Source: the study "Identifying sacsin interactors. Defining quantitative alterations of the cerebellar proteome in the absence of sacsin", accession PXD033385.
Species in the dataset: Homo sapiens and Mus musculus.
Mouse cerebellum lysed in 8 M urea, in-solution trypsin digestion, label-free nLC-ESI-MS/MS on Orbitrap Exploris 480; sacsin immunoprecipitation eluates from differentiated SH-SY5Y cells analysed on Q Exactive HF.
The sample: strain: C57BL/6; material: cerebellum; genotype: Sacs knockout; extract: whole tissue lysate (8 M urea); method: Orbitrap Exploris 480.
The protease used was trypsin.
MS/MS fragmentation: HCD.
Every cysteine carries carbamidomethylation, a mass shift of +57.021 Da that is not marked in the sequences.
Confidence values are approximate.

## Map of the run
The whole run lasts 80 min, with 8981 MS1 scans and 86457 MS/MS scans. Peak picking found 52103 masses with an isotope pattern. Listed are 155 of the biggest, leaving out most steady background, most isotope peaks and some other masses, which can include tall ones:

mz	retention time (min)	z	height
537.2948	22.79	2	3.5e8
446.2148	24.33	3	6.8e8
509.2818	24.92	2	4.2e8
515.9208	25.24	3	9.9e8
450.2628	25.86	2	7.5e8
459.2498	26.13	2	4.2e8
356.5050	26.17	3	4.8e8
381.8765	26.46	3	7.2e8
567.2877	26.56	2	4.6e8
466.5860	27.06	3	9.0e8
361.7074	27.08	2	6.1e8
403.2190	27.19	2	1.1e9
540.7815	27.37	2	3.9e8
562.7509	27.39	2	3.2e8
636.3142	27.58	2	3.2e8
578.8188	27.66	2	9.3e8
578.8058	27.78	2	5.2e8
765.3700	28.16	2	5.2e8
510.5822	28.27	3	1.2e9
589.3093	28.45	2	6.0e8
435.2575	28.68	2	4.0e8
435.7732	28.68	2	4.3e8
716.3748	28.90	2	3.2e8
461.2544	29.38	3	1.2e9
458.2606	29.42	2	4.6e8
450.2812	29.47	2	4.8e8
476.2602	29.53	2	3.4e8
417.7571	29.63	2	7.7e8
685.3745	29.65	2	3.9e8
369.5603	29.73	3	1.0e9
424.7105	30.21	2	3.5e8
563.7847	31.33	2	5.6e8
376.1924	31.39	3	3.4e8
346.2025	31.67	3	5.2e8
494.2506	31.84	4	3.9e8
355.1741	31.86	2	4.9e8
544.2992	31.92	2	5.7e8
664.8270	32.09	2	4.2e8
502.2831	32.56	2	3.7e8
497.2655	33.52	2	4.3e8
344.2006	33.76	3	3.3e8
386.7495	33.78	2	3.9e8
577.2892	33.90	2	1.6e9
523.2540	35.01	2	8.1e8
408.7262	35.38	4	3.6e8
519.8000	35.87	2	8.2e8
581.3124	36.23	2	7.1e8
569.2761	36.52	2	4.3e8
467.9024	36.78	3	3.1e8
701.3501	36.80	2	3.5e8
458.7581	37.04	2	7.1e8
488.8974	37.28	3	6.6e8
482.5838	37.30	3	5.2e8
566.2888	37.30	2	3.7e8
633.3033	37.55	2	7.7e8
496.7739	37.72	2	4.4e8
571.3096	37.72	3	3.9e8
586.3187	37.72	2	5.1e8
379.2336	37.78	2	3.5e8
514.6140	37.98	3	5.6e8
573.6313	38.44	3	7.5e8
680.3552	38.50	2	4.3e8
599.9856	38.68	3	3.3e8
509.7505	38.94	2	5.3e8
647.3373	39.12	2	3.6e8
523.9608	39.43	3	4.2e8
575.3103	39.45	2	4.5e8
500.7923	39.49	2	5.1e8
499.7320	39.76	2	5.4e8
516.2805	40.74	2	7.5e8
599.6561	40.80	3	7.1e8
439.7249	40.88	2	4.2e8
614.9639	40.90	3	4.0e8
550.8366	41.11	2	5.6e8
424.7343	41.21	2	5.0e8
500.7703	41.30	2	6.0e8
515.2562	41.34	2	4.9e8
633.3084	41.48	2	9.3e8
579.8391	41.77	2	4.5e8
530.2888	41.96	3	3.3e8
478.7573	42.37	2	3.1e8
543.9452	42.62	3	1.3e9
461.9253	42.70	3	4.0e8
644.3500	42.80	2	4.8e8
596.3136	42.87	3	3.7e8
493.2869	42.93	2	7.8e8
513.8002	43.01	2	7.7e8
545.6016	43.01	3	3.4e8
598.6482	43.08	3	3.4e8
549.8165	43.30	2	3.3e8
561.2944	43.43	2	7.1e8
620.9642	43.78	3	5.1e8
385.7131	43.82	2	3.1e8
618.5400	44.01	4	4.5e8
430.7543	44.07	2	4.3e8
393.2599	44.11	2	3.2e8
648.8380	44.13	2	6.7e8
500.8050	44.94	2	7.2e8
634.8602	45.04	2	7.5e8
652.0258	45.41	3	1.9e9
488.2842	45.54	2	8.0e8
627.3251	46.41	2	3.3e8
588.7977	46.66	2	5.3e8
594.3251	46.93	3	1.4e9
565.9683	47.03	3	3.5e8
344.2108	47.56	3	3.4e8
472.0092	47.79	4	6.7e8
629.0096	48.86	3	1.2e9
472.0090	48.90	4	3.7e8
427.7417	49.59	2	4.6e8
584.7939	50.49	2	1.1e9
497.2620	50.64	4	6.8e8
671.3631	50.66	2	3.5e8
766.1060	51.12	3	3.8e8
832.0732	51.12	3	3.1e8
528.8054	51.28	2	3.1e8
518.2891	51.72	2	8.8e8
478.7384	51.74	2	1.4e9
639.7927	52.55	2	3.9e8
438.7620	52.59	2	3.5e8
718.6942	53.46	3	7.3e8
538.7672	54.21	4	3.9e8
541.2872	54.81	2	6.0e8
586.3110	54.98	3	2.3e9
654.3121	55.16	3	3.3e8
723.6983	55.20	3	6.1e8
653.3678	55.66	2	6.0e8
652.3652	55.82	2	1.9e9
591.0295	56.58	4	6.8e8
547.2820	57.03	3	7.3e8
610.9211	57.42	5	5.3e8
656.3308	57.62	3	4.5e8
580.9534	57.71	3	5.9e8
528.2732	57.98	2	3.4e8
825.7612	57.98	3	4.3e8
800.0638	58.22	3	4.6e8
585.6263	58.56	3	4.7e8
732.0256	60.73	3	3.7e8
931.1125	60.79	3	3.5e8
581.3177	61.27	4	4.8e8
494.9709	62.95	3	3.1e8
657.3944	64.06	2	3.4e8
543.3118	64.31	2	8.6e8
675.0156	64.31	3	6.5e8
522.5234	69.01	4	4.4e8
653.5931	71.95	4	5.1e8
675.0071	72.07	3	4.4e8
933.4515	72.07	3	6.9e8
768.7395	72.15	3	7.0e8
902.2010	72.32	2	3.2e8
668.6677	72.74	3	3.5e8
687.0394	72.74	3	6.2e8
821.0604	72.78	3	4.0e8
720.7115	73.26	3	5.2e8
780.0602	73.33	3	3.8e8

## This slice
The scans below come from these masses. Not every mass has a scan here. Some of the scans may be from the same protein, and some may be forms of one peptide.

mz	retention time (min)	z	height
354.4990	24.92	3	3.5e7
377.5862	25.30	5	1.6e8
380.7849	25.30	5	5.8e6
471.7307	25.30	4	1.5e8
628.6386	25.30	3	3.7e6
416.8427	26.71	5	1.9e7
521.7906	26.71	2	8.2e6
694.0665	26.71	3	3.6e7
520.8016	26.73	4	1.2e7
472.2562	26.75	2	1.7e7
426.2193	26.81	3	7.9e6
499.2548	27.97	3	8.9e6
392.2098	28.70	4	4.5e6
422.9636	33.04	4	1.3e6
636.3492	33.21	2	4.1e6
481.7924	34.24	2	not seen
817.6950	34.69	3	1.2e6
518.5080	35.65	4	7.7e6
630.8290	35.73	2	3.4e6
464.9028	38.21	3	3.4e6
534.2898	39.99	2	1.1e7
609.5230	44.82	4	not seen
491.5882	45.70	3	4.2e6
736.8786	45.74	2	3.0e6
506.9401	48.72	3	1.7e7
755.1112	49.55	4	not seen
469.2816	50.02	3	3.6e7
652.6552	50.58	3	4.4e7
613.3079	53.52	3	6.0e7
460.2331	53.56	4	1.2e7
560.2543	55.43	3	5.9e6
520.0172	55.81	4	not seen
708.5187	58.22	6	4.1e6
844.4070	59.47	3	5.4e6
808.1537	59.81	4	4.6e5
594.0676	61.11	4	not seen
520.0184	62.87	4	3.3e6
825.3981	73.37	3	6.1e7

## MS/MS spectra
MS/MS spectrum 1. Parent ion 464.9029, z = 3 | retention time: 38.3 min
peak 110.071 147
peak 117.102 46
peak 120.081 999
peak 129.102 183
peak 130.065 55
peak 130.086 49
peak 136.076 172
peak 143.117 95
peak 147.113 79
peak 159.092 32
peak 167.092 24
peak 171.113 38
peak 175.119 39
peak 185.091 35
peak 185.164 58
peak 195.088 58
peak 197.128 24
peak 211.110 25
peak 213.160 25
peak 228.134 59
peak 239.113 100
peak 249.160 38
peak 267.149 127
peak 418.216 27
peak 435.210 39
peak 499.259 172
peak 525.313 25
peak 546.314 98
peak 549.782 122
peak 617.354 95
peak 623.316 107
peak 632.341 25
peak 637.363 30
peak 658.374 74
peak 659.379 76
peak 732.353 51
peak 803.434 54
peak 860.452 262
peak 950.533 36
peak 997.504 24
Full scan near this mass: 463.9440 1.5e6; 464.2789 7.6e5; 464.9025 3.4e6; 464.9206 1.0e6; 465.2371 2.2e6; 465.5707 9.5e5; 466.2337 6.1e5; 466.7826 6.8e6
Assignment: FFTHGWAGWRK - 0.99
Protein: A-kinase anchor protein 12 (Akap12, Q9WTQ5)
Ions assigned: 147.113 = y1+, 546.314 = y4+, 617.354 = y5+, 803.434 = y6+, 860.452 = y7+, 997.504 = y8+, 499.259 = y8++, 549.782 = y9++, 623.316 = y10++, 129.102 = y1-H2O+, 130.086 = y1-NH3+, 267.149 = a2+, 167.092 = HG-CO internal, 195.088 = HG internal, 239.113 = TH internal, 110.071 = imm. H, 120.081 = imm. F, 159.092 = imm. W

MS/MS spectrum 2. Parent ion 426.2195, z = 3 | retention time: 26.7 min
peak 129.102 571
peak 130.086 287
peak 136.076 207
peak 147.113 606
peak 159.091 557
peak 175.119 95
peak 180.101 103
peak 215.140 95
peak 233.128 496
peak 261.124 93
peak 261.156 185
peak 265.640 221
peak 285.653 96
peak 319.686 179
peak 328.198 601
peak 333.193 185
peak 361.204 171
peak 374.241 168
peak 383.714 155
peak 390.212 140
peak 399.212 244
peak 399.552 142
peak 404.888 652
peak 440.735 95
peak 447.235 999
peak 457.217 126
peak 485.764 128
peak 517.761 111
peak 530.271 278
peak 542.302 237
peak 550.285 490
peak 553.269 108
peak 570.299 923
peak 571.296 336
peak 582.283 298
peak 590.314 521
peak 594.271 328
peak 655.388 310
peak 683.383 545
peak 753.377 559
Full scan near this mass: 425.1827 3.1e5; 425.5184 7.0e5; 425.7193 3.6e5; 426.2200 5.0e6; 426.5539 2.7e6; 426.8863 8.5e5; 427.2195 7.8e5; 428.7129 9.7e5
Assignment: LERGNLM[+15.9949]GGWK - 0.99
Protein: Cerebellin-1 (Cbln1, Q9R171) (or a close relative)
Ions assigned: 147.113 = y1+, 333.193 = y2+, 390.212 = y3+, 447.235 = y4+, 594.271 = y5+, 517.761 = y9++, 582.283 = y10++, 570.299 = b5+, 285.653 = b5++, 683.383 = b6+, 129.102 = y1-H2O+, 130.086 = y1-NH3+, 530.271 = y5-CH4SO+, 485.764 = y9-CH4SO++, 550.285 = y10-CH4SO++, 553.269 = b5-NH3+, 215.140 = a2+, 542.302 = a5+, 655.388 = a6+, 404.888 = precursor-CH4SO+++, 457.217 = ERGN internal, 159.091 = imm. W

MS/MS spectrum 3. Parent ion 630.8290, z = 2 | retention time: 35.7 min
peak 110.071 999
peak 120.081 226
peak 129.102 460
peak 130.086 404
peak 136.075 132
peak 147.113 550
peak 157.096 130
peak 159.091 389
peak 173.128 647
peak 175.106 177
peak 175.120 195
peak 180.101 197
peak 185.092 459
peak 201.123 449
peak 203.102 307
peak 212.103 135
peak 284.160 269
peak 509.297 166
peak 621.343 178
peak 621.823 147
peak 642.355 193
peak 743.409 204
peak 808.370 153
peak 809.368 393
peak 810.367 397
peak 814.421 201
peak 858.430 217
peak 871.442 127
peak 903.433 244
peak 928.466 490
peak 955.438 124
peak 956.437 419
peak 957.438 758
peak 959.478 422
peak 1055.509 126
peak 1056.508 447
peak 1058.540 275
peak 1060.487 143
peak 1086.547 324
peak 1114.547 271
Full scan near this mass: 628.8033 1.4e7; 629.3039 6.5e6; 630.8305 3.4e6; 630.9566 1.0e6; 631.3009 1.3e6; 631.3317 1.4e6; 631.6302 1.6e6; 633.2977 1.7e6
Assignment: LERGNLMGGWK - 0.90
Protein: Cerebellin-1 (Cbln1, Q9R171) (or a close relative)
Ions assigned: 147.113 = y1+, 814.421 = b7+, 871.442 = b8+, 928.466 = b9+, 1114.547 = b10+, 129.102 = y1-H2O+, 130.086 = y1-NH3+, 1086.547 = a10+, 621.823 = precursor-H2O++, 159.091 = imm. W

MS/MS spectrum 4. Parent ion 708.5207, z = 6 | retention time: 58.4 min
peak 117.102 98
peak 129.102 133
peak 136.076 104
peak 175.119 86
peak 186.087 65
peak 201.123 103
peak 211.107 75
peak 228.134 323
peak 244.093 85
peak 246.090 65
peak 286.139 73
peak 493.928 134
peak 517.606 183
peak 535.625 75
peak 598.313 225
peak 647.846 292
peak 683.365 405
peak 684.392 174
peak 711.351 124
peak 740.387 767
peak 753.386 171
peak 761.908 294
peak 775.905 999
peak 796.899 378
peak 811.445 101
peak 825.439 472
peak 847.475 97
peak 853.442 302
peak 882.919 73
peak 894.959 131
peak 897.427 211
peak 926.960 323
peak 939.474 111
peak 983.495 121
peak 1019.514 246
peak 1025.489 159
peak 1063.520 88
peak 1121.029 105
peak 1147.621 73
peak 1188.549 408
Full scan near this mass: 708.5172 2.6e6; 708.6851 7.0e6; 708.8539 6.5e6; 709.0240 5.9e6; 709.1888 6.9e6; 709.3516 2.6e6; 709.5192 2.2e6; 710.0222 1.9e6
Assignment: KPRPTRAEGSDVANAVLDGADCIM[+15.9949]LSGETAKGDYPLEAVR - 0.90
Protein: Pyruvate kinase PKM (Pkm, P52480)
Ions assigned: 175.119 = y1+, 847.475 = y7+, 1019.514 = y9+, 1147.621 = y10+, 753.386 = y14++, 796.899 = y15++, 853.442 = y16++, 926.960 = y17++, 983.495 = y18++, 1063.520 = y19++, 1121.029 = y20++, 598.313 = b11++, 647.846 = b12++, 683.365 = b13++, 740.387 = b14++, 493.928 = b14+++, 775.905 = b15++, 517.606 = b15+++, 825.439 = b16++, 894.959 = y17-CH4SO++, 186.087 = AN internal, 201.123 = LS internal, 244.093 = DGA internal, 286.139 = DVA internal, 136.076 = imm. Y

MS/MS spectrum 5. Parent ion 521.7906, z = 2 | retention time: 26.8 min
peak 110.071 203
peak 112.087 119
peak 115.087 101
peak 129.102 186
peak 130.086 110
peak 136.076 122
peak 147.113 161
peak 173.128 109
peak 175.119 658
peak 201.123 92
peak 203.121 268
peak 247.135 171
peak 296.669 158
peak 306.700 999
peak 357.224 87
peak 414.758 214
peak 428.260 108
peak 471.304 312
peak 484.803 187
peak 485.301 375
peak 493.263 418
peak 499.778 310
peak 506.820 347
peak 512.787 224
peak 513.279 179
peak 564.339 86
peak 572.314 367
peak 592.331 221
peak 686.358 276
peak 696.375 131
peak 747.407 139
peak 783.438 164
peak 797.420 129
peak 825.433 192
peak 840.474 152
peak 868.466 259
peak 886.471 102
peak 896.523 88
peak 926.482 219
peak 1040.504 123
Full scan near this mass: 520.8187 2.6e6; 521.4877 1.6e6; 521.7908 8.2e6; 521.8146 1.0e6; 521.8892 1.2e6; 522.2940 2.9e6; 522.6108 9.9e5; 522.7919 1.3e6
Assignment: VTRNPQTAR - 0.99
Protein: Pyruvate kinase PKM (Pkm, P52480)
Ions assigned: 175.119 = y1+, 572.314 = y5+, 686.358 = y6+, 201.123 = b2+, 357.224 = b3+, 696.375 = b6+, 797.420 = b7+, 868.466 = b8+, 825.433 = y7-NH3+, 926.482 = y8-NH3+, 173.128 = a2+, 512.787 = precursor-H2O++, 513.279 = precursor-NH3++, 112.087 = imm. R-NH3

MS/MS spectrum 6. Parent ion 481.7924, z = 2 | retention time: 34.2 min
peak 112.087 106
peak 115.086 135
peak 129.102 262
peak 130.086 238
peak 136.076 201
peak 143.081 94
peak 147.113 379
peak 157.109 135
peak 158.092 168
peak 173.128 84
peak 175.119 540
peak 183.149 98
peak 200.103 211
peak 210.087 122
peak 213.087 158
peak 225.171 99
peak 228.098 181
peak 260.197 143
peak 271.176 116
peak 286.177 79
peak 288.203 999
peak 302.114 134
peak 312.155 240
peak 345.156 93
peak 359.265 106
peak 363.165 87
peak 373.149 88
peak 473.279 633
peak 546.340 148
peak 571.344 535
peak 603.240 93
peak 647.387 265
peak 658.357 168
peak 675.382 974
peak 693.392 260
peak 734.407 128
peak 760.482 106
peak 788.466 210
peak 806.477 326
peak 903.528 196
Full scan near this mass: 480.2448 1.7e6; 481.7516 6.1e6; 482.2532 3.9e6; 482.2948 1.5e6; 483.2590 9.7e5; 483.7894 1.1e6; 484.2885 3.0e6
Assignment: RIYLELR - 0.99
Protein: Acidic leucine-rich nuclear phosphoprotein 32 family member A (Anp32a, O35381)
Ions assigned: 175.119 = y1+, 288.203 = y2+, 693.392 = y5+, 806.477 = y6+, 546.340 = b4+, 675.382 = b5+, 788.466 = b6+, 157.109 = y1-H2O+, 158.092 = y1-NH3+, 271.176 = y2-NH3+, 658.357 = b5-NH3+, 647.387 = a5+, 473.279 = precursor-NH3++, 112.087 = imm. R-NH3, 136.076 = imm. Y

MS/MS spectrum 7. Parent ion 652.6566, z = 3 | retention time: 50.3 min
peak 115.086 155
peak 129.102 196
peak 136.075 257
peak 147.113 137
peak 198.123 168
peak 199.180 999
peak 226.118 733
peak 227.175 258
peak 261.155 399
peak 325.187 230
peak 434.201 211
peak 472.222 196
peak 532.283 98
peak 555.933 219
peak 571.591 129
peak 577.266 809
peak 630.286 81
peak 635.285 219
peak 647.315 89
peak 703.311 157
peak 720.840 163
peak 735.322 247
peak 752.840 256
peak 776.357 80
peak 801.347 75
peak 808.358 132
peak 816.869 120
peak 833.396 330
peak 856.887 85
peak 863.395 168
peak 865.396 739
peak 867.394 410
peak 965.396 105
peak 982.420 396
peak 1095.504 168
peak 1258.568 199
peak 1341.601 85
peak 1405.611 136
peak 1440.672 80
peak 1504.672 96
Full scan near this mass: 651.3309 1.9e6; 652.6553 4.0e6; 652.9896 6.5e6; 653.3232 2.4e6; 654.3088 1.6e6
Assignment: LLPQVM[+15.9949]YLDGYDRDNK - 0.99
Protein: Acidic leucine-rich nuclear phosphoprotein 32 family member A (Anp32a, O35381)
Ions assigned: 147.113 = y1+, 261.155 = y2+, 532.283 = y4+, 647.315 = y5+, 867.394 = y7+, 434.201 = y7++, 982.420 = y8+, 1095.504 = y9+, 1258.568 = y10+, 1405.611 = y11+, 703.311 = y11++, 1504.672 = y12+, 752.840 = y12++, 816.869 = y13++, 865.396 = y14++, 577.266 = y14+++, 227.175 = b2+, 129.102 = y1-H2O+, 630.286 = y5-NH3+, 965.396 = y8-NH3+, 1341.601 = y11-CH4SO+, 1440.672 = y12-CH4SO+, 720.840 = y12-CH4SO++, 808.358 = y13-NH3++, 833.396 = y14-CH4SO++, 856.887 = y14-NH3++, 199.180 = a2+, 198.123 = PQ-CO internal, 226.118 = PQ internal, 325.187 = PQV internal, 472.222 = PQVM[+15.9949] internal, 635.285 = PQVM[+15.9949]Y internal, 136.075 = imm. Y

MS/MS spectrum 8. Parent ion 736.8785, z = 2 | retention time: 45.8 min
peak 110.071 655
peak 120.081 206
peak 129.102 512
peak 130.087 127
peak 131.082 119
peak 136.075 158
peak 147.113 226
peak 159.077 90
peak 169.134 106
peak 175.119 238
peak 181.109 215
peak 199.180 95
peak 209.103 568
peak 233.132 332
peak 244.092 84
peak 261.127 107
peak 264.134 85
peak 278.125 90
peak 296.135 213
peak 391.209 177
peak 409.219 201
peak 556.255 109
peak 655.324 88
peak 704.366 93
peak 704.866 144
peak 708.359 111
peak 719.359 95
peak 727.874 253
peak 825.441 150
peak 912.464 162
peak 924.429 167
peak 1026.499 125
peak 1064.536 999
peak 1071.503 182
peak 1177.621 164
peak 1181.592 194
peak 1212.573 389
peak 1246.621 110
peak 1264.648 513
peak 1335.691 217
Assignment: HASLPSSVAEAFTR - 0.90
Protein: Glutamate receptor ionotropic, NMDA 2C (Grin2c, Q01098)
Ions assigned: 175.119 = y1+, 1064.536 = y10+, 1177.621 = y11+, 1264.648 = y12+, 1335.691 = y13+, 209.103 = b2+, 296.135 = b3+, 409.219 = b4+, 278.125 = b3-H2O+, 391.209 = b4-H2O+, 181.109 = a2+, 727.874 = precursor-H2O++, 131.082 = AS-CO internal, 159.077 = AS internal, 110.071 = imm. H, 120.081 = imm. F

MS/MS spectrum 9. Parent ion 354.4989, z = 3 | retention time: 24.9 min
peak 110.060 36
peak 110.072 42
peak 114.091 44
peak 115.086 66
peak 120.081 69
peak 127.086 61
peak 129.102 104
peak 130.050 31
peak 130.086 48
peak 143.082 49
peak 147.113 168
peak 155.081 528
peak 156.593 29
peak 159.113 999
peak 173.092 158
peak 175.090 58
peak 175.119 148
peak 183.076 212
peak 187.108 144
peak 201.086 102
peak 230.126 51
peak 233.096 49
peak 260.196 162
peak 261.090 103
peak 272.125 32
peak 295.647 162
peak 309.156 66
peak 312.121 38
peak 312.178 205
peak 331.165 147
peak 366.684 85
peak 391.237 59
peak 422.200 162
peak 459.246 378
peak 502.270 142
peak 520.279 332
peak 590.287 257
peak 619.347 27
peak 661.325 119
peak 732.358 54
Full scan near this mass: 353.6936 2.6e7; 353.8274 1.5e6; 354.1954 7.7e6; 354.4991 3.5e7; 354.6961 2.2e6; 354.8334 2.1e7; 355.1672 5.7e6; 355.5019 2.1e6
Assignment: EAEAAMFHR - 0.99
Protein: a variant or close relative of Pyruvate kinase PKM (Pkm, P52480)
Ions assigned: 175.119 = y1+, 312.178 = y2+, 156.593 = y2++, 459.246 = y3+, 230.126 = y3++, 590.287 = y4+, 295.647 = y4++, 661.325 = y5+, 331.165 = y5++, 732.358 = y6+, 366.684 = y6++, 201.086 = b2+, 422.200 = y7-H2O++, 183.076 = b2-H2O+, 312.121 = b3-H2O+, 173.092 = a2+, 115.086 = AA-CO internal, 143.082 = AA internal, 272.125 = AEA internal, 110.072 = imm. H, 120.081 = imm. F

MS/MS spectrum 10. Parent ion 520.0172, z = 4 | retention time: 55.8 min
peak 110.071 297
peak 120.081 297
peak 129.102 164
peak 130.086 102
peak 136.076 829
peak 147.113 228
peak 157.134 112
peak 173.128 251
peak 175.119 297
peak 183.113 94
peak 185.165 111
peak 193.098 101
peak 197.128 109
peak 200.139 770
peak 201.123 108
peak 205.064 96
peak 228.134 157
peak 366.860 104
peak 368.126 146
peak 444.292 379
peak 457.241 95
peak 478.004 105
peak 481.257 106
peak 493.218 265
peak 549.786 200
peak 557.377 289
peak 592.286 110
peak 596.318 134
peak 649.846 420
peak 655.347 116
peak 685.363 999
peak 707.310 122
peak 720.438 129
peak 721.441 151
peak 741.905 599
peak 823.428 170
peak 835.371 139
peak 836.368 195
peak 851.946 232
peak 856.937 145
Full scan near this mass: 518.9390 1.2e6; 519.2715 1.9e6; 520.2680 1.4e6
Assignment: NIM[+15.9949]GYIASLHELASTERR - 0.99
Protein: Alsin (Als2, Q920R0)
Ions assigned: 175.119 = y1+, 481.257 = y8++, 549.786 = y9++, 366.860 = y9+++, 649.846 = y11++, 685.363 = y12++, 457.241 = y12+++, 741.905 = y13++, 823.428 = y14++, 851.946 = y15++, 228.134 = b2+, 200.139 = a2+, 173.128 = SL-CO internal, 183.113 = SL-H2O internal, 201.123 = SL internal, 205.064 = M[+15.9949]G internal, 368.126 = M[+15.9949]GY internal, 110.071 = imm. H, 136.076 = imm. Y

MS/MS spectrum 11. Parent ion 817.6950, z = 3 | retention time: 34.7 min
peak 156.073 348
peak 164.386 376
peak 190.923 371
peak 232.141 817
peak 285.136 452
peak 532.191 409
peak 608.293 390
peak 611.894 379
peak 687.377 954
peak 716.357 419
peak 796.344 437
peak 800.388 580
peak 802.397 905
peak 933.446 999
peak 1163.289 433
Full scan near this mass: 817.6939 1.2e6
Assignment: FHDKRDAEDAM[+15.9949]DAMDGAVLDGR - 0.60
Protein: Serine/arginine-rich splicing factor 2 (Srsf2, Q62093), if the peptide is right
Ions assigned: 232.141 = y2+, 687.377 = y7+, 802.397 = y8+, 933.446 = y9+, 285.136 = b2+

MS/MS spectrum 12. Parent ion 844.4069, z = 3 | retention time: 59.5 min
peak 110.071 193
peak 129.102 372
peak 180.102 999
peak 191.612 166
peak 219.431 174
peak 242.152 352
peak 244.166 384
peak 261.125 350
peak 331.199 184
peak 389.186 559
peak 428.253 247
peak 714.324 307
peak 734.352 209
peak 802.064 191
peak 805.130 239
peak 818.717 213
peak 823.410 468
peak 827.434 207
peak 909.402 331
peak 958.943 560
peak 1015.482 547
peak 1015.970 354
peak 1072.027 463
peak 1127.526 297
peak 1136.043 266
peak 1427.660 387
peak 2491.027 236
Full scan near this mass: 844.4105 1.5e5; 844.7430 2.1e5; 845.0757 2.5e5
Assignment: LM[+15.9949]QLIVENFPSYRDEAEFEGK - 0.90
Protein: Queuosine 5'-phosphate N-glycosylase/hydrolase (QNG1, G3X8U3)
Ions assigned: 1427.660 = y12+, 714.324 = y12++, 909.402 = y15++, 958.943 = y16++, 1015.482 = y17++, 1072.027 = y18++, 1136.043 = y19++, 261.125 = b2+, 389.186 = b3+, 129.102 = y1-H2O+, 1127.526 = y19-NH3++, 242.152 = QL internal

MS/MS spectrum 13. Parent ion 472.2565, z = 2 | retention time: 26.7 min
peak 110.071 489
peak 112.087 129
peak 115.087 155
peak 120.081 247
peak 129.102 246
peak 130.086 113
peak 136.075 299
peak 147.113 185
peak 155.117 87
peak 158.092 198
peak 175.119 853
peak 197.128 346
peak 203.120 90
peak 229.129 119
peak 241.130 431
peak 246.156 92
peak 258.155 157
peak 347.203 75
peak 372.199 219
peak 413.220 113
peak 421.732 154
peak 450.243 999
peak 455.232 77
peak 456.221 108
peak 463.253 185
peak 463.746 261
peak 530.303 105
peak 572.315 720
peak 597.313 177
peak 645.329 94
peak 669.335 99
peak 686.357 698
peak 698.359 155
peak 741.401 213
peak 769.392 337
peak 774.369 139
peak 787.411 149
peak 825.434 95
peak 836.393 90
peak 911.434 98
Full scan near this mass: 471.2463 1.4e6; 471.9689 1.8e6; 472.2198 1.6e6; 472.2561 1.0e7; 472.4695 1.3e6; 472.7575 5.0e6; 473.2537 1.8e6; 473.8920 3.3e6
Compared with scan 5, this peptide measures about 99.07 Da lighter. Recurring here: that scan's y1+, y5+ and y6+. Moved by the same mass: scan 5's b3+ to 258.155 (b2+ here), b6+ to 597.313 (b5+ here), b7+ to 698.359 (b6+ here), b8+ to 769.392 (b7+ here).
Assignment: TRNPQTAR - 0.99
Protein: Pyruvate kinase PKM (Pkm, P52480)
Ions assigned: 175.119 = y1+, 246.156 = y2+, 347.203 = y3+, 572.315 = y5+, 686.357 = y6+, 421.732 = y7++, 258.155 = b2+, 372.199 = b3+, 597.313 = b5+, 698.359 = b6+, 769.392 = b7+, 158.092 = y1-NH3+, 229.129 = y2-NH3+, 669.335 = y6-NH3+, 825.434 = y7-NH3+, 413.220 = y7-NH3++, 241.130 = b2-NH3+, 741.401 = a7+, 463.253 = precursor-H2O++, 463.746 = precursor-NH3++, 112.087 = imm. R-NH3

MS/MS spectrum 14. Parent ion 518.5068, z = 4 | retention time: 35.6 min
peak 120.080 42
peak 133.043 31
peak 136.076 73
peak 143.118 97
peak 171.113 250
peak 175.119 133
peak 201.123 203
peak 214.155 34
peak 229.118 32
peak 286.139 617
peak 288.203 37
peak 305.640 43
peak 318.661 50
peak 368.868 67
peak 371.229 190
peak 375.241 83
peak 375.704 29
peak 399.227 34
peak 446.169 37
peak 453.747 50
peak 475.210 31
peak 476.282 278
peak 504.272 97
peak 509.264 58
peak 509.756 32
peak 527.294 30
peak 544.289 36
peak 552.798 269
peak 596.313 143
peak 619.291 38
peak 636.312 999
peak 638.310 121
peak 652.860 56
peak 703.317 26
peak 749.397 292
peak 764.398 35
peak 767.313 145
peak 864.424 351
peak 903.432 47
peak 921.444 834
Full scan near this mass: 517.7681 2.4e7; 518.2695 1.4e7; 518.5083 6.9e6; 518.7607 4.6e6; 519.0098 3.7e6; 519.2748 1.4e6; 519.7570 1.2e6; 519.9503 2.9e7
Assignment: M[+15.9949]RNGYELSPTAAANFTRR - 0.90
Protein: Proteasome subunit beta type-2 (Psmb2, Q9R1P3)
Ions assigned: 175.119 = y1+, 453.747 = y8++, 504.272 = y9++, 552.798 = y10++, 368.868 = y10+++, 596.313 = y11++, 652.860 = y12++, 475.210 = b4+, 767.313 = b6+, 544.289 = y10-NH3++, 703.317 = b6-CH4SO+, 903.432 = b8-CH4SO+, 120.080 = imm. F, 136.076 = imm. Y
Probably co-isolated: LGDICTSLR (2+), giving 171.113 = b2+, 286.139 = b3+, 288.203 = y2+, 476.282 = y4+, 636.312 = y5+, 749.397 = y6+, 864.424 = y7+, 921.444 = y8+

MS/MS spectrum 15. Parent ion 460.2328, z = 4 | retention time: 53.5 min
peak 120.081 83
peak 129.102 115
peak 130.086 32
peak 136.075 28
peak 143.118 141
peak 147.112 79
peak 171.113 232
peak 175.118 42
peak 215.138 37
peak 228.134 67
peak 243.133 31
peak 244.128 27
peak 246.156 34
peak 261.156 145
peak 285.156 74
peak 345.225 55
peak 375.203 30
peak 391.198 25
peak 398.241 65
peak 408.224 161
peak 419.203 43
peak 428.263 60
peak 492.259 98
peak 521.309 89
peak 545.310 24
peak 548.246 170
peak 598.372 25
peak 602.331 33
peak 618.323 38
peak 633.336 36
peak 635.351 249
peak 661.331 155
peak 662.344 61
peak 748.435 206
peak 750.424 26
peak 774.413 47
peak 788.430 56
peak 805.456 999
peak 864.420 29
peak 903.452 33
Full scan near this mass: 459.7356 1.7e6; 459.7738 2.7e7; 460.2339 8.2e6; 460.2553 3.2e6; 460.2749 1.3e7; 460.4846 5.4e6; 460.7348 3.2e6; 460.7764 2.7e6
Assignment: RFDEILEASDGIM[+15.9949]VAR - 0.99
Protein: Pyruvate kinase PKM (Pkm, P52480)
Ions assigned: 175.118 = y1+, 246.156 = y2+, 345.225 = y3+, 492.259 = y4+, 864.420 = y8+, 419.203 = b3+, 548.246 = b4+, 661.331 = b5+, 774.413 = b6+, 903.452 = b7+, 428.263 = y4-CH4SO+, 633.336 = a5+, 120.081 = imm. F
Probably co-isolated: IGLNLFNK (2+), giving 147.112 = y1+, 171.113 = b2+, 261.156 = y2+, 398.241 = b4+, 408.224 = y3+, 521.309 = y4+, 635.351 = y5+, 748.435 = y6+, 805.456 = y7+

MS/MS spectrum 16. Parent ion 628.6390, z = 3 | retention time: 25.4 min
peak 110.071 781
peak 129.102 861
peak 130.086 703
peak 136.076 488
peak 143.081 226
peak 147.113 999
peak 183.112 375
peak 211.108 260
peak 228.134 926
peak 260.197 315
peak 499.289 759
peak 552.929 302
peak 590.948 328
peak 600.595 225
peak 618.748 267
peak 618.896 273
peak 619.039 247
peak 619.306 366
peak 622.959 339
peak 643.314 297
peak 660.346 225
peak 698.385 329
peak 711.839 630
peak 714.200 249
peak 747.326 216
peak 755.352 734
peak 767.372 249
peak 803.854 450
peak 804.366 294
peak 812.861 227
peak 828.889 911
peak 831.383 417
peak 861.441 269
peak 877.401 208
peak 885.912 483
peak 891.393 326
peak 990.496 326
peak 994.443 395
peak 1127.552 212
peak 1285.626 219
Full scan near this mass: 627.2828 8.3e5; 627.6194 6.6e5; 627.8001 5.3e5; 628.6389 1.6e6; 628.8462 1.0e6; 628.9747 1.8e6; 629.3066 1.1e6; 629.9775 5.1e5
Assignment: LNFSHGTHEYHAETIK - 0.99
Protein: Pyruvate kinase PKM (Pkm, P52480)
Ions assigned: 147.113 = y1+, 260.197 = y2+, 698.385 = y6+, 861.441 = y7+, 990.496 = y8+, 1127.552 = y9+, 1285.626 = y11+, 643.314 = y11++, 711.839 = y12++, 755.352 = y13++, 828.889 = y14++, 552.929 = y14+++, 885.912 = y15++, 590.948 = y15+++, 228.134 = b2+, 812.861 = b14++, 129.102 = y1-H2O+, 130.086 = y1-NH3+, 211.108 = b2-NH3+, 877.401 = b8-NH3+, 803.854 = b14-H2O++, 622.959 = precursor-NH3+++, 110.071 = imm. H, 136.076 = imm. Y

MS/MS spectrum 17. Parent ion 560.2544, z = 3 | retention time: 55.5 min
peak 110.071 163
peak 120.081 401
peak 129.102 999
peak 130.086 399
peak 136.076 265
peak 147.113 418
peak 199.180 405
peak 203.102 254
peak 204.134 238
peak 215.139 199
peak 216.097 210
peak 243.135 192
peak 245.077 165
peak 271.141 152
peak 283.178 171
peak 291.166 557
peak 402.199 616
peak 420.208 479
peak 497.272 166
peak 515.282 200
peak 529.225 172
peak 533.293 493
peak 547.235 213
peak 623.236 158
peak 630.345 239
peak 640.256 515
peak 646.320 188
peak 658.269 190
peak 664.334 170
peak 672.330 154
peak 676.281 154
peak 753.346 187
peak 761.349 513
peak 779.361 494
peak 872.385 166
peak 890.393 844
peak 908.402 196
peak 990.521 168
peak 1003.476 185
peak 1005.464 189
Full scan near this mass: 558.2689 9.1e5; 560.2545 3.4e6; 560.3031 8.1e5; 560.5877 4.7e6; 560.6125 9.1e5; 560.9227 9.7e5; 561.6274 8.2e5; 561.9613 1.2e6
Assignment: no peptide assigned

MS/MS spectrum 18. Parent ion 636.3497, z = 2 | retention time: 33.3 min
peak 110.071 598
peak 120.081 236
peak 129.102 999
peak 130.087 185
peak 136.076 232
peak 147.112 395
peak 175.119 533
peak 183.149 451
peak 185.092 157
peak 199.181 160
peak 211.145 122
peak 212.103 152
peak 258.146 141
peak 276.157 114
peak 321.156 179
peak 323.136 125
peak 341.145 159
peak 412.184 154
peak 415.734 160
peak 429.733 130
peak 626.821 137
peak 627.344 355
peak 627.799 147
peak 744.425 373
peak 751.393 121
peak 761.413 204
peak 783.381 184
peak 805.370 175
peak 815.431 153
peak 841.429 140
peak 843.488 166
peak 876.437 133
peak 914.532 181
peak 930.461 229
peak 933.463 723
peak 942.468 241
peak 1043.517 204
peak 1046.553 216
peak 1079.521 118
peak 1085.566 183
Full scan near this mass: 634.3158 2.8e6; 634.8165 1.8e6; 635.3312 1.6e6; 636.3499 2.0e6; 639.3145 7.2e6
Assignment: QTQAVLQAVADK - 0.90
Protein: A-kinase anchor protein 12 (Akap12, Q9WTQ5)
Ions assigned: 147.112 = y1+, 744.425 = y7+, 843.488 = y8+, 914.532 = y9+, 129.102 = y1-H2O+, 130.087 = y1-NH3+, 212.103 = b2-H2O+, 341.145 = b3-NH3+, 412.184 = b4-NH3+, 627.344 = precursor-H2O++

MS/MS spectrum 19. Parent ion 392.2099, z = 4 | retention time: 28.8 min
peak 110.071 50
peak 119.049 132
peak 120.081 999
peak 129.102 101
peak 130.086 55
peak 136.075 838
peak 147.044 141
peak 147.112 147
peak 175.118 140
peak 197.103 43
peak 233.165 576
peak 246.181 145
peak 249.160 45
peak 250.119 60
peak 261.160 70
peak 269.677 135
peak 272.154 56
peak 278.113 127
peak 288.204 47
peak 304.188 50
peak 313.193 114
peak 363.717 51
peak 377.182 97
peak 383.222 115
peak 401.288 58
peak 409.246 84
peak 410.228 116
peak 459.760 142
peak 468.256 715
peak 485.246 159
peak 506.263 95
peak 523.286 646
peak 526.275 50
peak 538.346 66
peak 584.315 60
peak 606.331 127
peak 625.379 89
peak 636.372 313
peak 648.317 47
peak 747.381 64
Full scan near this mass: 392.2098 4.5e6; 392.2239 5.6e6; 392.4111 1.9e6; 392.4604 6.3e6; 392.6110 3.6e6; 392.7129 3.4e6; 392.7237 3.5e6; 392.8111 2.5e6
Assignment: YGRVGDVYIPRDR - 0.90
Protein: Serine/arginine-rich splicing factor 2 (Srsf2, Q62093)
Ions assigned: 175.118 = y1+, 272.154 = y4++, 410.228 = y6++, 459.760 = y7++, 468.256 = y12+++, 648.317 = b6+, 747.381 = b7+, 526.275 = y4-NH3+, 136.075 = imm. Y

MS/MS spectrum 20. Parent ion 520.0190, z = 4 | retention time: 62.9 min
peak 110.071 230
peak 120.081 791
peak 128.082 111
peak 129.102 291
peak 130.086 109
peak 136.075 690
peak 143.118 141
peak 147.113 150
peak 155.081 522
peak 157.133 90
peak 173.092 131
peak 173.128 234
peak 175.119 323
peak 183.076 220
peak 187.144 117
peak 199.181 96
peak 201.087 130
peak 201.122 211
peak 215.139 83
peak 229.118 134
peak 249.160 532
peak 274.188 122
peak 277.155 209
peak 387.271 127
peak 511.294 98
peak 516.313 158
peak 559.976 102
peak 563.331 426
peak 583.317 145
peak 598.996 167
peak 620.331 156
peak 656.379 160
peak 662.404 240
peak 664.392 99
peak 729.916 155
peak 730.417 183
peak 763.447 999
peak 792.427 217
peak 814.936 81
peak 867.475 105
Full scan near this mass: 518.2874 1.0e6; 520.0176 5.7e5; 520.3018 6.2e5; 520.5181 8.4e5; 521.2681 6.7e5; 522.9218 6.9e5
Assignment: EAEAAM[+15.9949]FHRLLFEELVR - 0.99
Protein: a variant or close relative of Pyruvate kinase PKM (Pkm, P52480)
Ions assigned: 175.119 = y1+, 274.188 = y2+, 387.271 = y3+, 516.313 = y4+, 792.427 = y6+, 656.379 = y10++, 729.916 = y11++, 583.317 = y14+++, 201.087 = b2+, 183.076 = b2-H2O+, 173.092 = a2+, 110.071 = imm. H, 120.081 = imm. F, 730.417 = y11++ isotope

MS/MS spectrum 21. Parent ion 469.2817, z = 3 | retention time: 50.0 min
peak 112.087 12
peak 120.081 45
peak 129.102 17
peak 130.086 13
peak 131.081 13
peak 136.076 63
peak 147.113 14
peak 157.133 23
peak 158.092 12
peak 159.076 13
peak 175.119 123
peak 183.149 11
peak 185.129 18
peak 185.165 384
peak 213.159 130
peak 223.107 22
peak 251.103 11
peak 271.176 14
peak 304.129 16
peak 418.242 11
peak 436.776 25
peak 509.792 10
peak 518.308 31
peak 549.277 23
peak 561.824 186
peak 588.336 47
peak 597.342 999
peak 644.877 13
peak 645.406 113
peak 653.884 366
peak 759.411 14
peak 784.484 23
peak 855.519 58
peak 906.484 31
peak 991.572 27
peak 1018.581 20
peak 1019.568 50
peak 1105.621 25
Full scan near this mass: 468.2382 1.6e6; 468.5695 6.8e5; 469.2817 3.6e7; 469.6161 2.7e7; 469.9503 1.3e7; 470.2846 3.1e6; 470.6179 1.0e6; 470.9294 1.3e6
Assignment: VLASYARPIFLR - 0.99
Protein: Long-chain fatty acid transport protein 1 (Slc27a1, Q60714)
Ions assigned: 175.119 = y1+, 645.406 = y5+, 436.776 = y7++, 518.308 = y8++, 561.824 = y9++, 597.342 = y10++, 653.884 = y11++, 213.159 = b2+, 158.092 = y1-NH3+, 271.176 = y2-NH3+, 418.242 = y3-NH3+, 784.484 = y6-NH3+, 855.519 = y7-NH3+, 1018.581 = y8-NH3+, 509.792 = y8-NH3++, 1105.621 = y9-NH3+, 588.336 = y10-H2O++, 644.877 = y11-H2O++, 185.165 = a2+, 131.081 = AS-CO internal, 157.133 = LA-CO internal, 159.076 = AS internal, 185.129 = LA internal, 223.107 = SY-CO internal, 251.103 = SY internal, 112.087 = imm. R-NH3, 120.081 = imm. F, 136.076 = imm. Y

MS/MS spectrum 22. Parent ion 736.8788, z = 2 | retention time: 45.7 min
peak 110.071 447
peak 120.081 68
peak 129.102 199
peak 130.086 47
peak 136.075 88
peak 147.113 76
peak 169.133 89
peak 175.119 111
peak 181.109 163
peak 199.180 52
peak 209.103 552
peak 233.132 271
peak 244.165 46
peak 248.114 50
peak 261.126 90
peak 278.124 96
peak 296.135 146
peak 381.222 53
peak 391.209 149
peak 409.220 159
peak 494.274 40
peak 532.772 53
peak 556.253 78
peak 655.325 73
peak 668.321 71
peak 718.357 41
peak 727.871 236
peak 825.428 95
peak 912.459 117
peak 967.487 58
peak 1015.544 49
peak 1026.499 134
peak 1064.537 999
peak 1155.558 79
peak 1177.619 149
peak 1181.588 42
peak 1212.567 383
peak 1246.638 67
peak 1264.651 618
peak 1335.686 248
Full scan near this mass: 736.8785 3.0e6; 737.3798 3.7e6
Same precursor as scan 8 and at about the same time. Shared peaks include scan 8's b2+, b3+, b4+, y1+, y10+, y11+, y12+ and y13+.
Assignment: HASLPSSVAEAFTR - 0.99
Protein: Glutamate receptor ionotropic, NMDA 2C (Grin2c, Q01098)
Ions assigned: 175.119 = y1+, 494.274 = y4+, 967.487 = y9+, 1064.537 = y10+, 532.772 = y10++, 1177.619 = y11+, 1264.651 = y12+, 1335.686 = y13+, 209.103 = b2+, 296.135 = b3+, 409.220 = b4+, 1246.638 = y12-H2O+, 278.124 = b3-H2O+, 391.209 = b4-H2O+, 181.109 = a2+, 381.222 = a4+, 727.871 = precursor-H2O++, 110.071 = imm. H, 120.081 = imm. F

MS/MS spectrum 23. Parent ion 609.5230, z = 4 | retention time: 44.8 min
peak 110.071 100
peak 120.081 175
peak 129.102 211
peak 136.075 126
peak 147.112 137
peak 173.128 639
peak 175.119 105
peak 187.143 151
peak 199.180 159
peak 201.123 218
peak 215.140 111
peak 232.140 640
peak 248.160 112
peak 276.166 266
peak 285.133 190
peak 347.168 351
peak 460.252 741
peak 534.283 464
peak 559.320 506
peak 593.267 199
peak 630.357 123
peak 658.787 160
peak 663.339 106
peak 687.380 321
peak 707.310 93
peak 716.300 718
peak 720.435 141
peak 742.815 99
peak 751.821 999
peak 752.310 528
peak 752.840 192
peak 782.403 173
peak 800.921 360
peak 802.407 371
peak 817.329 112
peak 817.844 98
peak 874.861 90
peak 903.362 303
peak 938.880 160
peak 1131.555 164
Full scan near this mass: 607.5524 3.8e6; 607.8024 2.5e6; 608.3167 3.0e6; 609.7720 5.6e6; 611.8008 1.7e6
Assignment: FHDKRDAEDAMDAMDGAVLDGR - 0.99
Protein: Serine/arginine-rich splicing factor 2 (Srsf2, Q62093)
Ions assigned: 175.119 = y1+, 232.140 = y2+, 347.168 = y3+, 460.252 = y4+, 559.320 = y5+, 630.357 = y6+, 687.380 = y7+, 802.407 = y8+, 285.133 = b2+, 593.267 = b10++, 658.787 = b11++, 716.300 = b12++, 751.821 = b13++, 874.861 = b15++, 903.362 = b16++, 938.880 = b17++, 742.815 = b13-H2O++, 110.071 = imm. H, 120.081 = imm. F

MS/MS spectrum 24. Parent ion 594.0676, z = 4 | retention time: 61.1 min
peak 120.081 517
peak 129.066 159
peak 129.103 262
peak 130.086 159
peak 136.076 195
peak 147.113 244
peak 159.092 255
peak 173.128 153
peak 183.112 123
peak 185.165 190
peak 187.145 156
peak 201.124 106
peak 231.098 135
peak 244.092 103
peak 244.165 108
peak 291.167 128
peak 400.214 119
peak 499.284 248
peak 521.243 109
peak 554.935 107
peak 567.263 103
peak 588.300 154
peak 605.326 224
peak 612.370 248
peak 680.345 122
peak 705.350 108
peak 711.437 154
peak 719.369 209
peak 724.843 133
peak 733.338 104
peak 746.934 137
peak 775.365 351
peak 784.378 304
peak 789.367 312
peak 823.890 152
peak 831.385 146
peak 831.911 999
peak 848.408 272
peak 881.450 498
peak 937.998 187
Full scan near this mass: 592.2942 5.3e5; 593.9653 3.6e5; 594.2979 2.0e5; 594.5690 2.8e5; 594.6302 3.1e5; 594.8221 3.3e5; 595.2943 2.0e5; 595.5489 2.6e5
Assignment: no confident match

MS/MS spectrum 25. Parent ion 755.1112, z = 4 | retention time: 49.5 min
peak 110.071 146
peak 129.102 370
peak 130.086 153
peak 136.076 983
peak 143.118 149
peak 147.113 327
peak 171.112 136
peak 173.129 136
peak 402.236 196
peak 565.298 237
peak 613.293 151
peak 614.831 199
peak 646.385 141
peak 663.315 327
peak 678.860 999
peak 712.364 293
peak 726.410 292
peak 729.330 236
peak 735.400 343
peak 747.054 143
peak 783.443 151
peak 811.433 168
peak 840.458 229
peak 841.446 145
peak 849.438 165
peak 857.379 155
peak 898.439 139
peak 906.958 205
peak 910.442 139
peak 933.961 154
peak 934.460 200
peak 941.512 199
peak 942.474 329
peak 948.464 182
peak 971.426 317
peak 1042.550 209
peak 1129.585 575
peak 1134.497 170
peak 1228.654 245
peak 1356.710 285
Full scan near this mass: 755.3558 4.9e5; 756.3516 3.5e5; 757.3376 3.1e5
Assignment: VGDSPCIGAGGYADNNLGAVSTTGHGESILK - 0.99
Protein: Isoaspartyl peptidase/L-asparaginase (Asrgl1, Q8C0M9)
Ions assigned: 147.113 = y1+, 646.385 = y6+, 783.443 = y7+, 840.458 = y8+, 941.512 = y9+, 1042.550 = y10+, 1129.585 = y11+, 565.298 = y11++, 1228.654 = y12+, 614.831 = y12++, 1356.710 = y14+, 678.860 = y14++, 735.400 = y15++, 849.438 = y17++, 906.958 = y18++, 942.474 = y19++, 729.330 = b7+, 857.379 = b9+, 971.426 = b11+, 1134.497 = b12+, 130.086 = y1-NH3+, 898.439 = y18-NH3++, 933.961 = y19-NH3++, 129.102 = a2+, 143.118 = IG-CO internal, 171.112 = IG internal, 110.071 = imm. H, 136.076 = imm. Y, 934.460 = y19-NH3++ isotope

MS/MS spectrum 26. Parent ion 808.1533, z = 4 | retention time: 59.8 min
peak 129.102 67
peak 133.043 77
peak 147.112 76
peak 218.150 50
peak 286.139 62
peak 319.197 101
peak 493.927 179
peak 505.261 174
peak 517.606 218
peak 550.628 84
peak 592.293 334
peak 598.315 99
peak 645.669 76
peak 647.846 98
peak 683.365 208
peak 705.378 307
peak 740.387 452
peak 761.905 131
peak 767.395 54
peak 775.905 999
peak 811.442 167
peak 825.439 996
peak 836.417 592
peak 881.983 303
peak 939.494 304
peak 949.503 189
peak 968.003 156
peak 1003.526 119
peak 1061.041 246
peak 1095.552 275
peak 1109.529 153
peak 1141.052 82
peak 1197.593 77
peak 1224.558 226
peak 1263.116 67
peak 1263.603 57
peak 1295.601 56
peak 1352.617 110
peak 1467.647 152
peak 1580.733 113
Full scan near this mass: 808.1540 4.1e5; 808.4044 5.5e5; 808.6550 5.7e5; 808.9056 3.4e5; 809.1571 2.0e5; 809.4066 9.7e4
Relative to scan 4, this peptide measures about 1016.50 Da lighter. Shared peaks include scan 4's b11++, b12++, b13++, b14++, b14+++, b15++, b15+++ and b16++.
Assignment: KPRPTRAEGSDVANAVLDGADCIMLSGETAK - 0.99
Protein: Pyruvate kinase PKM (Pkm, P52480)
Ions assigned: 147.112 = y1+, 218.150 = y2+, 319.197 = y3+, 505.261 = y5+, 592.293 = y6+, 705.378 = y7+, 836.417 = y8+, 949.503 = y9+, 1109.529 = y10+, 1224.558 = y11+, 1295.601 = y12+, 1352.617 = y13+, 1467.647 = y14+, 1580.733 = y15+, 598.315 = b11++, 647.846 = b12++, 683.365 = b13++, 740.387 = b14++, 493.927 = b14+++, 775.905 = b15++, 517.606 = b15+++, 825.439 = b16++, 550.628 = b16+++, 881.983 = b17++, 939.494 = b18++, 968.003 = b19++, 645.669 = b19+++, 1003.526 = b20++, 1061.041 = b21++, 1141.052 = b22++, 1197.593 = b23++, 1263.116 = b24++, 129.102 = y1-H2O+, 767.395 = b15-NH3++, 286.139 = DVA internal, 133.043 = imm. C(cam)

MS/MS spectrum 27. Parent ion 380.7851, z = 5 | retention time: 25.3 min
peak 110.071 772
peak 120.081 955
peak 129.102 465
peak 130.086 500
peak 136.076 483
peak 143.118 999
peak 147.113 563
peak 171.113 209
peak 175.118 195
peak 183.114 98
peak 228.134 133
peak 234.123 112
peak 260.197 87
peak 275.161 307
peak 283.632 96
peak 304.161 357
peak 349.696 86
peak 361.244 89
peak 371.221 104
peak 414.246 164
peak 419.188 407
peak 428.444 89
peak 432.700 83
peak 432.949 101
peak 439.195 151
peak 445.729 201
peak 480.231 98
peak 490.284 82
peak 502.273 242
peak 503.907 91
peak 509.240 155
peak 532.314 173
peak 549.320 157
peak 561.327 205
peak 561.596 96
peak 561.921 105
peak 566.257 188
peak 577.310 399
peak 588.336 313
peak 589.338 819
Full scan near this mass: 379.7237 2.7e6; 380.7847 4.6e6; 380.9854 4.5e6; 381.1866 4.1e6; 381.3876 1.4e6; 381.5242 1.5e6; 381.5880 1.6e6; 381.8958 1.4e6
Assignment: LNFSHGTH[+15.9949]EYHAETIK - 0.30 or LNFSH[+15.9949]GTHEYHAETIK - 0.30 or LNFSHGTHEYH[+15.9949]AETIK - 0.10
Protein: Pyruvate kinase PKM (Pkm, P52480), if the peptide is right
Ions assigned (best match): 147.113 = y1+, 260.197 = y2+, 361.244 = y3+, 490.284 = y4+, 561.327 = y5+, 349.696 = y6++, 480.231 = y12+++, 509.240 = y13+++, 228.134 = b2+, 129.102 = y1-H2O+, 130.086 = y1-NH3+, 439.195 = HAET internal, 110.071 = imm. H, 120.081 = imm. F, 136.076 = imm. Y

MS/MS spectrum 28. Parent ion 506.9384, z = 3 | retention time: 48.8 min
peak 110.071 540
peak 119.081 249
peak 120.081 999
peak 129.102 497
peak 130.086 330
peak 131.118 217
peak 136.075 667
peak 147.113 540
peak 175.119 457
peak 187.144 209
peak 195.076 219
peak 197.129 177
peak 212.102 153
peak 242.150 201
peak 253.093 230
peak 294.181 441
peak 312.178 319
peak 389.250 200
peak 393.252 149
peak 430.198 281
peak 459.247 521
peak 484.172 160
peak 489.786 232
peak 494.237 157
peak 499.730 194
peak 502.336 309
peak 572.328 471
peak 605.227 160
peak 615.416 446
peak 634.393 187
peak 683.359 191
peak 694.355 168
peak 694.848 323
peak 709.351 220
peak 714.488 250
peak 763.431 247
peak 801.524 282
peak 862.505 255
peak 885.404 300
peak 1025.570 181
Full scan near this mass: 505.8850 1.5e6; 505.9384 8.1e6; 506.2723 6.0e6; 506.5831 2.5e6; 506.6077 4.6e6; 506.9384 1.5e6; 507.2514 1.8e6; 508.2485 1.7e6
Assignment: LQDHYVELQVFK - 0.99
Protein: Cell surface glycoprotein MUC18 (Mcam, Q8R2Y2)
Ions assigned: 147.113 = y1+, 294.181 = y2+, 393.252 = y3+, 197.129 = y3++, 634.393 = y5+, 763.431 = y6+, 862.505 = y7+, 1025.570 = y8+, 242.150 = b2+, 494.237 = b4+, 885.404 = b7+, 129.102 = y1-H2O+, 130.086 = y1-NH3+, 694.355 = y11-H2O++, 694.848 = y11-NH3++, 253.093 = DH internal, 110.071 = imm. H, 120.081 = imm. F, 136.075 = imm. Y

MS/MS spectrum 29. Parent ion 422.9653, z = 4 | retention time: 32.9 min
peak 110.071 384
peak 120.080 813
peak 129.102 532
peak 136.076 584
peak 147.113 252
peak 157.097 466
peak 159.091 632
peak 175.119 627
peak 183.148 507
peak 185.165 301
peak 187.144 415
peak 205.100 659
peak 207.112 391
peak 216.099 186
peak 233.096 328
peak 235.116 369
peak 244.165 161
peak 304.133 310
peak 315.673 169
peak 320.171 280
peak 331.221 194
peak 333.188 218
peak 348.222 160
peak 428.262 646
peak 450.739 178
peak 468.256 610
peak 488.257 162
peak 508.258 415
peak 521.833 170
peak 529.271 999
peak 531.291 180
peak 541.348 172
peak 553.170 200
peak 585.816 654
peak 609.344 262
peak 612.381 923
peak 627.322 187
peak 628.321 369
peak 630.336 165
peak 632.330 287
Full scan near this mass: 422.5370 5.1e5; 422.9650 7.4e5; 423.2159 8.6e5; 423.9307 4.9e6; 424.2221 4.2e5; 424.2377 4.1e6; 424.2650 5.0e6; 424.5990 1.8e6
Assignment: RYPAWDAHFVDRR - 0.99
Protein: XK-related protein 6 (Xkr6, E9Q6C8)
Ions assigned: 175.119 = y1+, 331.221 = y2+, 450.739 = y7++, 508.258 = y8++, 320.171 = b2+, 488.257 = b4+, 110.071 = imm. H, 120.080 = imm. F, 136.076 = imm. Y, 159.091 = imm. W

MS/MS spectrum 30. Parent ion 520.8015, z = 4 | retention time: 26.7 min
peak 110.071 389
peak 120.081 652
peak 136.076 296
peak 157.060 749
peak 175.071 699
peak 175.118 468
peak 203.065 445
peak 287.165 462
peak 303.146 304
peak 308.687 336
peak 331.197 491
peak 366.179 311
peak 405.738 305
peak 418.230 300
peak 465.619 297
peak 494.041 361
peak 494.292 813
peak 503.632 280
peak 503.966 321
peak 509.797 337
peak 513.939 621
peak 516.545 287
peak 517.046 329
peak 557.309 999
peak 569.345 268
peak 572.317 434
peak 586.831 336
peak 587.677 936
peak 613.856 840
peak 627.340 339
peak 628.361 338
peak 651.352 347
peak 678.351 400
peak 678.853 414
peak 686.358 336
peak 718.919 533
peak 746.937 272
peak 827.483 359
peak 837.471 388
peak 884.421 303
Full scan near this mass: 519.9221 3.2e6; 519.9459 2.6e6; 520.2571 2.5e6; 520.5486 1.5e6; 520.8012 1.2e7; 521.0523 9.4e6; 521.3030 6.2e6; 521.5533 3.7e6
Relative to scan 5, this peptide measures about 1037.61 Da heavier. The two peak together, so the shorter may have broken off the longer in the ion source. Recurring here: scan 5's y1+, y5+ and y6+.
Assignment: YRPRAPIIAVTRNPQTAR - 0.99
Protein: Pyruvate kinase PKM (Pkm, P52480)
Ions assigned: 175.118 = y1+, 572.317 = y5+, 686.358 = y6+, 557.309 = y10++, 613.856 = y11++, 718.919 = y13++, 587.677 = y16+++, 287.165 = b4++, 569.345 = b10++, 465.619 = b12+++, 503.632 = b13+++, 303.146 = b2-NH3+, 627.340 = b5-NH3+, 837.471 = b7-NH3+, 516.545 = precursor-NH3++++, 136.076 = imm. Y, 503.966 = b13+++ isotope

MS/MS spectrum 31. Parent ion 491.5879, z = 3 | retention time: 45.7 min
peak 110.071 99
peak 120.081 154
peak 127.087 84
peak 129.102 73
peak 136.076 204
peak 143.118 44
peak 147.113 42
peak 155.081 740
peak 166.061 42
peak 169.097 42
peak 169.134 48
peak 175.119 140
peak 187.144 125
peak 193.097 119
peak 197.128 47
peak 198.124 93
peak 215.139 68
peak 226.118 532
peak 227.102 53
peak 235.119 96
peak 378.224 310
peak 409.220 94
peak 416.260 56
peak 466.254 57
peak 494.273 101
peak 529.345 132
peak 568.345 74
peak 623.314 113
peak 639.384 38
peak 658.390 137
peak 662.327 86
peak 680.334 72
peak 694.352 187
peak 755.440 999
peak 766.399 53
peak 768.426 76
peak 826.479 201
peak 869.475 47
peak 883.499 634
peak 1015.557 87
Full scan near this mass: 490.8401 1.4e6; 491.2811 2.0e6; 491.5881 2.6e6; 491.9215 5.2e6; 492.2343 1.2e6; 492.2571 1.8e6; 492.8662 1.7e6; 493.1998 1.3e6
Same neutral mass as scan 22, in a different charge state and at about the same time. Shared peaks include that scan's b4+, y1+ and y4+.
Assignment: HASLPSSVAEAFTR - 0.90
Protein: Glutamate receptor ionotropic, NMDA 2C (Grin2c, Q01098)
Ions assigned: 175.119 = y1+, 494.273 = y4+, 623.314 = y5+, 694.352 = y6+, 409.220 = b4+, 680.334 = b7+, 662.327 = b7-H2O+, 110.071 = imm. H, 120.081 = imm. F

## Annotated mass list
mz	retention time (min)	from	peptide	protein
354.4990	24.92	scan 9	EAEAAMFHR	a variant or close relative of Pkm
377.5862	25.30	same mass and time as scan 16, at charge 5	LNFSHGTHEYHAETIK	Pkm
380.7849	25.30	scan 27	LNFSHGTH[+15.9949]EYHAETIK (only a guess)	Pkm, if the peptide is right
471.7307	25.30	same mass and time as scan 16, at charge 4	LNFSHGTHEYHAETIK	Pkm
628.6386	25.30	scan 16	LNFSHGTHEYHAETIK	Pkm
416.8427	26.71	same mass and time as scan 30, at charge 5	YRPRAPIIAVTRNPQTAR	Pkm
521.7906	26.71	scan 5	VTRNPQTAR	Pkm
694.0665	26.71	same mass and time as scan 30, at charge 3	YRPRAPIIAVTRNPQTAR	Pkm
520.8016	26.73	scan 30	YRPRAPIIAVTRNPQTAR	Pkm
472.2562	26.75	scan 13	TRNPQTAR	Pkm
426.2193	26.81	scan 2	LERGNLM[+15.9949]GGWK	Cbln1 (or a close relative)
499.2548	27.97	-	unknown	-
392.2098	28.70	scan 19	YGRVGDVYIPRDR	Srsf2
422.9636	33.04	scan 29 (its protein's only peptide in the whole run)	RYPAWDAHFVDRR	Xkr6 (rests on one peptide)
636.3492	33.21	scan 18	QTQAVLQAVADK	Akap12
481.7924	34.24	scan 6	RIYLELR	Anp32a
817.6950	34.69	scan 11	FHDKRDAEDAM[+15.9949]DAMDGAVLDGR (uncertain)	Srsf2, if the peptide is right
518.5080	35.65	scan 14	M[+15.9949]RNGYELSPTAAANFTRR	Psmb2
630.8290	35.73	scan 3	LERGNLMGGWK	Cbln1 (or a close relative)
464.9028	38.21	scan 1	FFTHGWAGWRK	Akap12
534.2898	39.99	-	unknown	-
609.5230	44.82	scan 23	FHDKRDAEDAMDAMDGAVLDGR	Srsf2
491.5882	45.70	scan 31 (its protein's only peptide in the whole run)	HASLPSSVAEAFTR	Grin2c (rests on one peptide)
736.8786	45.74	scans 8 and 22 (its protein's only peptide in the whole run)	HASLPSSVAEAFTR	Grin2c (rests on one peptide)
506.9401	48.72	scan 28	LQDHYVELQVFK	Mcam
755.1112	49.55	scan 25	VGDSPCIGAGGYADNNLGAVSTTGHGESILK	Asrgl1
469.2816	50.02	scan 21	VLASYARPIFLR	Slc27a1
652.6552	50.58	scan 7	LLPQVM[+15.9949]YLDGYDRDNK	Anp32a
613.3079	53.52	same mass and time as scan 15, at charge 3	RFDEILEASDGIM[+15.9949]VAR	Pkm
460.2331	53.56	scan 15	RFDEILEASDGIM[+15.9949]VAR	Pkm
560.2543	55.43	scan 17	unknown	-
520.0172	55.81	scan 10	NIM[+15.9949]GYIASLHELASTERR	Als2
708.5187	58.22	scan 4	KPRPTRAEGSDVANAVLDGADCIM[+15.9949]LSGETAKGDYPLEAVR	Pkm
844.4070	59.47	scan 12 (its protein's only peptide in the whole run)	LM[+15.9949]QLIVENFPSYRDEAEFEGK	QNG1 (rests on one peptide)
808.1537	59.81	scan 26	KPRPTRAEGSDVANAVLDGADCIMLSGETAK	Pkm
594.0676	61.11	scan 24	unknown	-
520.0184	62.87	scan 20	EAEAAM[+15.9949]FHRLLFEELVR	a variant or close relative of Pkm
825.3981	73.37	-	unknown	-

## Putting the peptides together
- Scans 1 and 18: 2 peptides of A-kinase anchor protein 12 (Akap12, Q9WTQ5). These scans cover residues 286-296 and 1017-1028 of its 1684 residues.
- Scans 4, 5, 9, 13, 15, 16, 20, 26 and 30: 9 peptides of Pyruvate kinase PKM (Pkm, P52480) or of its close relatives. Scan 27 may belong here too.
- Scans 6 and 7: 2 peptides of Acidic leucine-rich nuclear phosphoprotein 32 family member A (Anp32a, O35381). These scans cover residues 6-12 and 138-153 of its 247 residues.
- Scans 19 and 23: 2 peptides of Serine/arginine-rich splicing factor 2 (Srsf2, Q62093). These scans cover residues 37-49 and 62-83 of its 221 residues. Scan 11 may belong here too.